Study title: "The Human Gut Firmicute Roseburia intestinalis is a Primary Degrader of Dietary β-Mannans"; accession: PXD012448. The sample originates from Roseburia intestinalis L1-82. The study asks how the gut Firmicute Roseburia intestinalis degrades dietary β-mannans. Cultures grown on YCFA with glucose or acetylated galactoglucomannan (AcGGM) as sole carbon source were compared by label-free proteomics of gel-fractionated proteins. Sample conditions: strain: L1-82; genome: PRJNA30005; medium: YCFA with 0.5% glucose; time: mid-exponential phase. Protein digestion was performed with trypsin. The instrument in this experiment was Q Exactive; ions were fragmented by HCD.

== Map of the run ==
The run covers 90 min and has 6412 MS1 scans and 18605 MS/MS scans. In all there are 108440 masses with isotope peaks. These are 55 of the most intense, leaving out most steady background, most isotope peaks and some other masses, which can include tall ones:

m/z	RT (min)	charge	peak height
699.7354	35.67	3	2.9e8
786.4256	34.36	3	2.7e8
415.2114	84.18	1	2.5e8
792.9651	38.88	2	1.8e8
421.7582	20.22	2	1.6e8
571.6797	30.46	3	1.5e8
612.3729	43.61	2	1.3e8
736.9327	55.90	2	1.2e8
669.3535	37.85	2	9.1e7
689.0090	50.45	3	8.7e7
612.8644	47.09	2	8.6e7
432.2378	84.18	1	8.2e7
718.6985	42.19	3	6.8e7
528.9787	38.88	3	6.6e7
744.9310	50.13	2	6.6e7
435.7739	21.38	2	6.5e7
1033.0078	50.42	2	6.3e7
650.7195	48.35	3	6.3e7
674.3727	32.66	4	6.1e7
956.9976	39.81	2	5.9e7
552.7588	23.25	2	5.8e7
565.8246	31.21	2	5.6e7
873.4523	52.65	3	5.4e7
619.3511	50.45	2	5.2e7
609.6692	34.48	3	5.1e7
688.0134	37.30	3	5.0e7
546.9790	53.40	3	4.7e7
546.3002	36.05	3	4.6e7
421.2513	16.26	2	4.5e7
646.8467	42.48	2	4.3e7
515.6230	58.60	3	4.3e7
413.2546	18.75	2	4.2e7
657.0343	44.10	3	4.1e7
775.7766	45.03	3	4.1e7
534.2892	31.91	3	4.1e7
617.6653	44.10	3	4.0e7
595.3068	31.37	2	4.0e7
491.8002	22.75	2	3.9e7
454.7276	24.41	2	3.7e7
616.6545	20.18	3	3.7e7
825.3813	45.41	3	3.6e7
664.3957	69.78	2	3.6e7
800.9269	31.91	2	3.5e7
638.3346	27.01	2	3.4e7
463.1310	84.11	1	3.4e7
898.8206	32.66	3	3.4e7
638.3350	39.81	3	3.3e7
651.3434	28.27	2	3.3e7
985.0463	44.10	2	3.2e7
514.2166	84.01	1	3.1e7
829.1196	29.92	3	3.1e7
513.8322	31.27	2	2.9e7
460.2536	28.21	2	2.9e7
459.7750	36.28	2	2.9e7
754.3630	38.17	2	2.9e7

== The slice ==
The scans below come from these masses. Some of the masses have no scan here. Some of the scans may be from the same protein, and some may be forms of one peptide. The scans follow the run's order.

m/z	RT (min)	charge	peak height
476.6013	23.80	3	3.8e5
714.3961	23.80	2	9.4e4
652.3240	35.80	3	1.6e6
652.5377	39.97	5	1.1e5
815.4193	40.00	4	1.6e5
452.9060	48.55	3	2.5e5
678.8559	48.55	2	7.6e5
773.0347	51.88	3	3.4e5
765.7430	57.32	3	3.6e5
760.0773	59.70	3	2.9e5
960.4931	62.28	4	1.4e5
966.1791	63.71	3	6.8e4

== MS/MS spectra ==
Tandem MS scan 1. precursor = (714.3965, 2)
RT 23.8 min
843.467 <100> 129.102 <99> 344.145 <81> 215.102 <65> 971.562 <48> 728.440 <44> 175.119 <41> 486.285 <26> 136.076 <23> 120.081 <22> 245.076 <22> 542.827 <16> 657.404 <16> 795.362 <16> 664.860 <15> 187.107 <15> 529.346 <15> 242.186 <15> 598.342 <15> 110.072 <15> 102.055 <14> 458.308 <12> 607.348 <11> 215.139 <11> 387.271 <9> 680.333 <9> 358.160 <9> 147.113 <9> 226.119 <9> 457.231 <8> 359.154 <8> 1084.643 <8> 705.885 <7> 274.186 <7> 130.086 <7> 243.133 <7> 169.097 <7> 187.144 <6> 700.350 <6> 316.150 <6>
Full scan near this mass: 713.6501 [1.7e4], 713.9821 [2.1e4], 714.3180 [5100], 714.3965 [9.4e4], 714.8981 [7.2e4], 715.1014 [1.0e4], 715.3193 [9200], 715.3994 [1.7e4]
Candidate sequences: {"VDELKDAQAALVR": "confident, 99%"}
Protein: D-3-phosphoglycerate dehydrogenase (pdxB, C7GAG3)
Labelled peaks: Imm-E (102.06); y1 (175.12); a2 (187.11); b2 (215.10); EL-CO internal (215.14); LK internal (242.19); EL internal (243.13); DE internal (245.08); y2 (274.19); a3 (316.15); b3 (344.15); DEL internal (358.16); y3 (387.27); b4 (457.23); y4 (458.31); y9(2+) (486.29); y5 (529.35); y10(2+) (542.83); y11-H2O(2+) (598.34); y11(2+) (607.35); y6 (657.40); y12(2+) (664.86); b6 (700.35); parent-NH3(2+) (705.89); y7 (728.44); y8 (843.47); y9 (971.56); y10 (1084.64)

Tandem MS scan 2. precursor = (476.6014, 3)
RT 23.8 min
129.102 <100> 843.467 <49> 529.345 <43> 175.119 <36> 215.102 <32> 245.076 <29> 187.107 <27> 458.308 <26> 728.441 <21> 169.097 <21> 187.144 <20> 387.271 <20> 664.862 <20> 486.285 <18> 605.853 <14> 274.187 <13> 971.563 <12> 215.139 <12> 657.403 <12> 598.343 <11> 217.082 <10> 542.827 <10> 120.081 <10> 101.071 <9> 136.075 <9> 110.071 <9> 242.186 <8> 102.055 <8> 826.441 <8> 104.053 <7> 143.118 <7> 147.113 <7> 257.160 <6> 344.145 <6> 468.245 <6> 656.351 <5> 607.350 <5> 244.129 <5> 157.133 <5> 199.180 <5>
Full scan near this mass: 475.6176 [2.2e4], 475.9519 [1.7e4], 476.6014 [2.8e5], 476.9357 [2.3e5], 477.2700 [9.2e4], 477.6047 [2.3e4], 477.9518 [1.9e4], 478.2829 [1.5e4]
The same neutral mass as scan 1, at another charge and at about the same time. Recurring here: scan 1's y6, y7, y8, y9, y9(2+), y10(2+), y11(2+) and y12(2+).
Candidate sequences: {"VDELKDAQAALVR": "confident, 99%"}
Protein: D-3-phosphoglycerate dehydrogenase (pdxB, C7GAG3)
Labelled peaks: Imm-Q (101.07); Imm-E (102.06); y1 (175.12); a2 (187.11); b2 (215.10); DE-CO internal (217.08); LK internal (242.19); KD internal (244.13); DE internal (245.08); y2-NH3 (257.16); y2 (274.19); b3 (344.15); y3 (387.27); y4 (458.31); y9(2+) (486.29); y5 (529.35); y10(2+) (542.83); y11-H2O(2+) (598.34); y11(2+) (607.35); y12-NH3(2+) (656.35); y6 (657.40); y12(2+) (664.86); y7 (728.44); y8-NH3 (826.44); y8 (843.47); y9 (971.56)

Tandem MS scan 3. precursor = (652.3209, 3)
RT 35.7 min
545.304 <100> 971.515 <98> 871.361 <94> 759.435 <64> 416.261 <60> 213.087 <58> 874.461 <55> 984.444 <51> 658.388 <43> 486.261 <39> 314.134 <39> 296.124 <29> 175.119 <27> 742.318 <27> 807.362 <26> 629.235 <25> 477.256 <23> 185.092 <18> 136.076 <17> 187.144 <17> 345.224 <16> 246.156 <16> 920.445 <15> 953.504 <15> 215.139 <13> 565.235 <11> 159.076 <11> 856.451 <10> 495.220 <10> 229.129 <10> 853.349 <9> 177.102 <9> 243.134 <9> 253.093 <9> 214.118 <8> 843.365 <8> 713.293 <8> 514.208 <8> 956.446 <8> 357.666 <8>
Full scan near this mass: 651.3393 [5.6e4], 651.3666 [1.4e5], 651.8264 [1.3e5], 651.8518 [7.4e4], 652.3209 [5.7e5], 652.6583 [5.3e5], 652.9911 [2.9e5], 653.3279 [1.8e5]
Candidate sequences: {"SAAM[+15.9949]HDLELPDTLEAVAR": "confident, 99%"}
Protein: D-3-phosphoglycerate dehydrogenase (pdxB, C7GAG3)
Labelled peaks: b2 (159.08); y1 (175.12); PD-CO internal (185.09); TL-CO internal (187.14); PD internal (213.09); TL internal (215.14); y2-NH3 (229.13); LE internal (243.13); y2 (246.16); HD internal (253.09); PDT-H2O internal (296.12); PDT internal (314.13); y3 (345.22); y4 (416.26); y9-H2O(2+) (477.26); y9(2+) (486.26); HDLE internal (495.22); b5 (514.21); y5 (545.30); b6-CH4SO (565.24); b6 (629.24); y6 (658.39); b7 (742.32); y7 (759.44); b8-CH4SO (807.36); a8 (843.37); b8-H2O (853.35); y8-H2O (856.45); b8 (871.36); y8 (874.46); b9-CH4SO (920.45); y9-H2O (953.50); a9 (956.45); y9 (971.52); b9 (984.44)

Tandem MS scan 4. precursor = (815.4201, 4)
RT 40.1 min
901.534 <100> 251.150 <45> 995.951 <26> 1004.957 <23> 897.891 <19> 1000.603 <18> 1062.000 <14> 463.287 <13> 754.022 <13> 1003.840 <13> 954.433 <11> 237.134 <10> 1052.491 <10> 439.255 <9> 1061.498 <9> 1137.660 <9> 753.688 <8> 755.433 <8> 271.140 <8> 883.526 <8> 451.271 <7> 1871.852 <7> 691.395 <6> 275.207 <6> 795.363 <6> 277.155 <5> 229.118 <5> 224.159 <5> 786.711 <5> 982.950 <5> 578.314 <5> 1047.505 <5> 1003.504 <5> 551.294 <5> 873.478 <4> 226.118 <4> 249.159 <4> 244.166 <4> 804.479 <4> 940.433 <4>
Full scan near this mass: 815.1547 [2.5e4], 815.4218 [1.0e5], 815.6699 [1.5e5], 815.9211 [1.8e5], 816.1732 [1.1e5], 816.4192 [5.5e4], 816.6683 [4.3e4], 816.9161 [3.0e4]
Candidate sequences: {"HISNVEDIYREC[+57.0215]DYITIHVPLLDSTKK": "confident, 99%"}
Protein: D-3-phosphoglycerate dehydrogenase (pdxB, C7GAG3)
Labelled peaks: VE internal (229.12); HV internal (237.13); IY-CO internal (249.16); b2 (251.15); y2 (275.21); IY internal (277.16); PLLD internal (439.26); y8(2+) (451.27); y4 (463.29); b5 (551.29); y5 (578.31); y6 (691.40); b18(3+) (753.69); b18(3+) M+1 (754.02); b19(3+) (786.71); b7 (795.36); y7 (804.48); y8-H2O (883.53); b14(2+) (897.89); y8 (901.53); b15(2+) (954.43); b16-H2O(2+) (995.95); y9 (1000.60); y25(3+) (1003.50); y25(3+) M+1 (1003.84); b16(2+) (1004.96); b17-H2O(2+) (1052.49); b17(2+) (1061.50); b17(2+) M+1 (1062.00); y10 (1137.66)

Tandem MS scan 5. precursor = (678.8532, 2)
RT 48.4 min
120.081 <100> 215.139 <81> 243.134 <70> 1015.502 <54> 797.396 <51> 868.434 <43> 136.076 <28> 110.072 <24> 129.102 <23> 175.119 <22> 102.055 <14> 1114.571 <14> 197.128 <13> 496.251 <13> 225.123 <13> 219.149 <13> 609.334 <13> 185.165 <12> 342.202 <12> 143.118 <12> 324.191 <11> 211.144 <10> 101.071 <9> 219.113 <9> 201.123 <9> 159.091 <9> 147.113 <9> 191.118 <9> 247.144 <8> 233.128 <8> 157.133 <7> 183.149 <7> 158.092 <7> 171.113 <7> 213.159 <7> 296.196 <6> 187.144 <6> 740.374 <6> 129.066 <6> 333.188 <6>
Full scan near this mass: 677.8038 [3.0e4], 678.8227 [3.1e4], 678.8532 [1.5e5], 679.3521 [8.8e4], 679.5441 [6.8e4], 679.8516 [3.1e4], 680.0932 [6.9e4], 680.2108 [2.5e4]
Candidate sequences: {"ELVFAGMLYASR": "confident, 99%"}
Protein: D-3-phosphoglycerate dehydrogenase (pdxB, C7GAG3)
Labelled peaks: AG-CO internal (101.07); a1 (102.06); Imm-F (120.08); AG internal (129.07); Imm-Y (136.08); y1-NH3 (158.09); y1 (175.12); LV-CO internal (185.17); FA-CO internal (191.12); LV internal (213.16); a2 (215.14); FA internal (219.11); VF-CO internal (219.15); b2-H2O (225.12); b2 (243.13); VF internal (247.14); b3-H2O (324.19); y3 (333.19); b3 (342.20); y4 (496.25); y5 (609.33); y6 (740.37); y7 (797.40); y8 (868.43); y9 (1015.50); y10 (1114.57)

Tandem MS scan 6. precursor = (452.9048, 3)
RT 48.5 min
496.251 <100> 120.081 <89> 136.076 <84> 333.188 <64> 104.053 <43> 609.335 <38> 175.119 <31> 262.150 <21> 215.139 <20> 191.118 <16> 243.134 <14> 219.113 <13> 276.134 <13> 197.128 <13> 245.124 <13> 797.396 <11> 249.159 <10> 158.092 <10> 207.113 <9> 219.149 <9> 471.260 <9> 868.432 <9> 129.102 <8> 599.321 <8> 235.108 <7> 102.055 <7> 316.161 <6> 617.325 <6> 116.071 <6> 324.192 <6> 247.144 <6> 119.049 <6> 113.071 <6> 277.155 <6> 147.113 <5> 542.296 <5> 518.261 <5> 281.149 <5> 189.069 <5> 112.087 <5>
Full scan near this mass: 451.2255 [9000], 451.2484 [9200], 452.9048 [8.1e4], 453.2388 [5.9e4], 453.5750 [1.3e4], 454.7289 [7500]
Same neutral mass as scan 5, at another charge and at about the same time. The peaks in common include scan 5's b2, y1, y3, y4, y5, y7 and y8.
Candidate sequences: {"ELVFAGMLYASR": "confident, 99%"}
Protein: D-3-phosphoglycerate dehydrogenase (pdxB, C7GAG3)
Labelled peaks: a1 (102.06); Imm-M (104.05); Imm-R-NH3 (112.09); Imm-F (120.08); Imm-Y (136.08); y1-NH3 (158.09); y1 (175.12); GM internal (189.07); FA-CO internal (191.12); YA-CO internal (207.11); a2 (215.14); FA internal (219.11); VF-CO internal (219.15); YA internal (235.11); b2 (243.13); y2-NH3 (245.12); VF internal (247.14); LY-CO internal (249.16); y2 (262.15); FAG internal (276.13); LY internal (277.16); y3-NH3 (316.16); b3-H2O (324.19); y3 (333.19); b4-H2O (471.26); y4 (496.25); b5-H2O (542.30); b6-H2O (599.32); y5 (609.34); b6 (617.33); y7 (797.40); y8 (868.43)

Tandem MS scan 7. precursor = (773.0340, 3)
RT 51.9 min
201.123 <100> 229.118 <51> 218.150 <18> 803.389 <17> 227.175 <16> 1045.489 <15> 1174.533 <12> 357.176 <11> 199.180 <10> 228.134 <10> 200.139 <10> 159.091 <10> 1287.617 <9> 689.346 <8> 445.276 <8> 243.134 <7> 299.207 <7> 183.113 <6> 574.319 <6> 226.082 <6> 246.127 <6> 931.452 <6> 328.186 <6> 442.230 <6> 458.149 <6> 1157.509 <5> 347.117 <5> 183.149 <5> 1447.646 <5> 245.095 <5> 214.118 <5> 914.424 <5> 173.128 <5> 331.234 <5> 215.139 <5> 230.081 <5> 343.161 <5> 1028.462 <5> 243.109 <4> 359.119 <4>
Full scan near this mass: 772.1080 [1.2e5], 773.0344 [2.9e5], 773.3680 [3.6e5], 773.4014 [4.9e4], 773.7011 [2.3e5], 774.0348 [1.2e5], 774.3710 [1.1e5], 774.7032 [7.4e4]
Candidate sequences: {"DIVGGIEWC[+57.0215]LENQNDENIAK": "confident, 99%"}
Protein: D-3-phosphoglycerate dehydrogenase (pdxB, C7GAG3)
Labelled peaks: Imm-W (159.09); y2-H2O (200.14); a2 (201.12); VGG internal (214.12); IE-CO internal (215.14); y2 (218.15); NI internal (228.13); b2 (229.12); NQ internal (243.11); IE internal (243.13); b3 (328.19); y3 (331.23); WC[+57.0215] internal (347.12); LEN internal (357.18); NDE internal (359.12); b5 (442.23); y4 (445.28); y5 (574.32); y6 (689.35); y7 (803.39); y8-NH3 (914.42); y8 (931.45); y9-NH3 (1028.46); y9 (1045.49); y10-NH3 (1157.51); y10 (1174.53); y11 (1287.62); y12 (1447.65)

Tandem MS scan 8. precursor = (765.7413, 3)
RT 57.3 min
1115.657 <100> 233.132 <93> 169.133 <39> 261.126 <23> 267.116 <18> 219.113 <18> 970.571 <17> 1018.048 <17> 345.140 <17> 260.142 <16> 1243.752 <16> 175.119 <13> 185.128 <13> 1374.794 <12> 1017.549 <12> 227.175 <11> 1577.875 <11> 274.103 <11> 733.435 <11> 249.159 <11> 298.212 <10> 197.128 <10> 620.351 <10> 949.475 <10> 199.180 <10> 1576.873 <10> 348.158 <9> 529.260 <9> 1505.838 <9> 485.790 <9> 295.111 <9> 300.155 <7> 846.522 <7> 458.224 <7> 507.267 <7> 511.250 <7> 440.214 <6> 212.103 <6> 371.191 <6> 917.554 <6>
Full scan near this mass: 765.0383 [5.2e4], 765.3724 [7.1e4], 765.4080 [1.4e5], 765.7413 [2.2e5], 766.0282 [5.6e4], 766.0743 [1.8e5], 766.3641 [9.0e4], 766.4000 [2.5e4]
Candidate sequences: {"M[+15.9949]ISADAIAMMKPTAIILNFAR isolated at M+1": "confident, 99%"}
Protein: D-3-phosphoglycerate dehydrogenase (pdxB, C7GAG3)
Labelled peaks: y1 (175.12); AI internal (185.13); b2-CH4SO (197.13); II-CO internal (199.18); FA internal (219.11); II internal (227.18); a2 (233.13); MK internal (260.14); b2 (261.13); SAD internal (274.10); AII internal (298.21); DAI internal (300.16); SADA internal (345.14); b3 (348.16); ADAI internal (371.19); y4 (507.27); y5 (620.35); y6 (733.44); y7 (846.52); y8 (917.55); y19(2+) (1017.55); y19(2+) M+1 (1018.05); y10 (1115.66); y11 (1243.75); y12 (1374.79); y13 (1505.84); y14 (1576.87); y14 M+1 (1577.88)

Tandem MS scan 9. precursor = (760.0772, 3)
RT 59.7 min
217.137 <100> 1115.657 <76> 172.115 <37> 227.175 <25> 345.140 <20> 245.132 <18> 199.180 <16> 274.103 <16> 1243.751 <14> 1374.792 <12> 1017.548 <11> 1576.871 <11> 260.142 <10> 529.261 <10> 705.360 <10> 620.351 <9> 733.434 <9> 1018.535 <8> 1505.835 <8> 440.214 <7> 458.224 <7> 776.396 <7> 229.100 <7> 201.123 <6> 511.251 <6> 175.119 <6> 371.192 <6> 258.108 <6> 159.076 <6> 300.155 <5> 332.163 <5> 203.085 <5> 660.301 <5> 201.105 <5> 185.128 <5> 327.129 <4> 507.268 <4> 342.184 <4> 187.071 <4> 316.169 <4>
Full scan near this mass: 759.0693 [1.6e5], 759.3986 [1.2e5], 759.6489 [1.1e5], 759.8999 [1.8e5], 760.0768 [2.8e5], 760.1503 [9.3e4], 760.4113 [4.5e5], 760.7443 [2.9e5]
Candidate sequences: {"MISADAIAMMKPTAIILNFAR": "confident, 99%"}
Protein: D-3-phosphoglycerate dehydrogenase (pdxB, C7GAG3)
Labelled peaks: SA internal (159.08); y1 (175.12); AI internal (185.13); AD internal (187.07); II-CO internal (199.18); IS internal (201.12); AM internal (203.09); a2 (217.14); II internal (227.18); b2 (245.13); ADA internal (258.11); MK internal (260.14); SAD internal (274.10); DAI internal (300.16); IAM internal (316.17); b3 (332.16); SADA internal (345.14); ADAI internal (371.19); y4 (507.27); y5 (620.35); y6 (733.43); y19(2+) (1017.55); y10 (1115.66); y11 (1243.75); y12 (1374.79); y13 (1505.84); y14 (1576.87)

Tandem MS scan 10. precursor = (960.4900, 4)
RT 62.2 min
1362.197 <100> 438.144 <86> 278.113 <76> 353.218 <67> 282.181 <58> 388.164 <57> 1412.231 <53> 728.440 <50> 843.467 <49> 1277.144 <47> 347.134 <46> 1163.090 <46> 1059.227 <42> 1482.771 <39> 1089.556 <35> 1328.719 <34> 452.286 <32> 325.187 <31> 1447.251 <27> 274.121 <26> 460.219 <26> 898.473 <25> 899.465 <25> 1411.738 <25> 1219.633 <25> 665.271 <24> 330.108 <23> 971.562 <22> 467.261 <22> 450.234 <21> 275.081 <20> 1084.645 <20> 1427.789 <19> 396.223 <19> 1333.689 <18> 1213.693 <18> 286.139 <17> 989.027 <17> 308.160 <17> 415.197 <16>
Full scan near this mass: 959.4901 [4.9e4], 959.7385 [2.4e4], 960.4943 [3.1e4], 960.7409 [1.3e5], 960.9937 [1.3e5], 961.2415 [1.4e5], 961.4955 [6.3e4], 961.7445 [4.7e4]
Against scan 2, this peptide measures about 2411.15 Da heavier. The peaks in common include that scan's y7, y8 and y9.
Candidate sequences: {"YNC[+57.0215]LNPIAAVGLDLFSDQYEKVDELKDAQAALVR": "confident, 99%"}
Protein: D-3-phosphoglycerate dehydrogenase (pdxB, C7GAG3)
Labelled peaks: C[+57.0215]L internal (274.12); NC[+57.0215] internal (275.08); b2 (278.11); PIA internal (282.18); GLD internal (286.14); LNP internal (325.19); PIAA internal (353.22); NC[+57.0215]L internal (388.16); NPIA internal (396.22); b3 (438.14); PIAAV internal (452.29); b5 (665.27); y7 (728.44); y8 (843.47); y9 (971.56); y10 (1084.65); y19(2+) (1089.56); y20(2+) (1163.09); y11 (1213.69); y21(2+) (1219.63); y22(2+) (1277.14); y12 (1328.72); y23(2+) (1333.69); y24(2+) (1362.20); y25(2+) (1411.74); y25(2+) M+1 (1412.23); y13 (1427.79); y26(2+) (1447.25); y27(2+) (1482.77)

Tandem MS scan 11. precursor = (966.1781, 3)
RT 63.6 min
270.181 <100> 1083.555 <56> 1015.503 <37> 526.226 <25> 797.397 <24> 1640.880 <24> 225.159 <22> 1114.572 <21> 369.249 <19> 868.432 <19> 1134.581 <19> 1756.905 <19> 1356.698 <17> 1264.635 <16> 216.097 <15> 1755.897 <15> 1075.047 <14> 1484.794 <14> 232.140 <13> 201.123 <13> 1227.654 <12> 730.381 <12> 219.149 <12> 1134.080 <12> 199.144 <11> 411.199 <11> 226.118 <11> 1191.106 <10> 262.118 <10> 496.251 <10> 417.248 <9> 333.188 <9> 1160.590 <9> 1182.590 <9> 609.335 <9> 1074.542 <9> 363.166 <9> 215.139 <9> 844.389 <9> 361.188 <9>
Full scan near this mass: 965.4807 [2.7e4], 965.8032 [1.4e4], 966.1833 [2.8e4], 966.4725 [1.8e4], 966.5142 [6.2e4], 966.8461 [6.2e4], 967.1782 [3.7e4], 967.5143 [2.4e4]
Relative to scan 6, the neutral mass is about 1539.82 Da heavier. Shared peaks include scan 6's y3, y4, y5, y7 and y8.
Candidate sequences: {"GIVVFNTPGANAN[+0.9840]GVKELVFAGMLYASR": "fairly confident, 85%", "GIVVFNTPGAN[+0.9840]ANGVKELVFAGMLYASR": "doubtful, 5%"}
The doubt is over which residue is modified.
Protein: D-3-phosphoglycerate dehydrogenase (pdxB, C7GAG3)
Labelled peaks (best match): VV internal (199.14); NT internal (216.10); PGA internal (226.12); FN internal (262.12); b3 (270.18); y3 (333.19); VFN internal (361.19); FNT internal (363.17); b4 (369.25); PGANA internal (411.20); y4 (496.25); PGANAN[+0.9840] internal (526.23); y5 (609.34); y7 (797.40); y8 (868.43); y9 (1015.50); y21-H2O(2+) (1074.54); y21-NH3(2+) (1075.05); y21(2+) (1083.56); y10 (1114.57); y22(2+) (1134.08); y22(2+) M+1 (1134.58); y23-NH3(2+) (1182.59); y23(2+) (1191.11); y11 (1227.65); y24(2+) (1264.64); y12 (1356.70); y13 (1484.79); y15 (1640.88); y16 (1755.90); y16 M+1 (1756.91)

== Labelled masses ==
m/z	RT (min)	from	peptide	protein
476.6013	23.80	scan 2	VDELKDAQAALVR	pdxB
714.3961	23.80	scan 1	VDELKDAQAALVR	pdxB
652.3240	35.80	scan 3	SAAM[+15.9949]HDLELPDTLEAVAR	pdxB
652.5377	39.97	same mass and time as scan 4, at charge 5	HISNVEDIYREC[+57.0215]DYITIHVPLLDSTKK	pdxB
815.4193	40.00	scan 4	HISNVEDIYREC[+57.0215]DYITIHVPLLDSTKK	pdxB
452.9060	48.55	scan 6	ELVFAGMLYASR	pdxB
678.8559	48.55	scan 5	ELVFAGMLYASR	pdxB
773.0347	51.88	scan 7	DIVGGIEWC[+57.0215]LENQNDENIAK	pdxB
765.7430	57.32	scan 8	M[+15.9949]ISADAIAMMKPTAIILNFAR isolated at M+1	pdxB
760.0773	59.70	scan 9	MISADAIAMMKPTAIILNFAR	pdxB
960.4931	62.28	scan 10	YNC[+57.0215]LNPIAAVGLDLFSDQYEKVDELKDAQAALVR	pdxB
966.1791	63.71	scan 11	GIVVFNTPGANAN[+0.9840]GVKELVFAGMLYASR (site uncertain)	pdxB

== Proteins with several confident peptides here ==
- Scans 1, 2, 3, 4, 5, 6, 7, 8, 9, 10 and 11: 8 peptides of D-3-phosphoglycerate dehydrogenase (pdxB, C7GAG3). These scans cover residues 4-55, 72-119 and 182-229 of its 387 residues.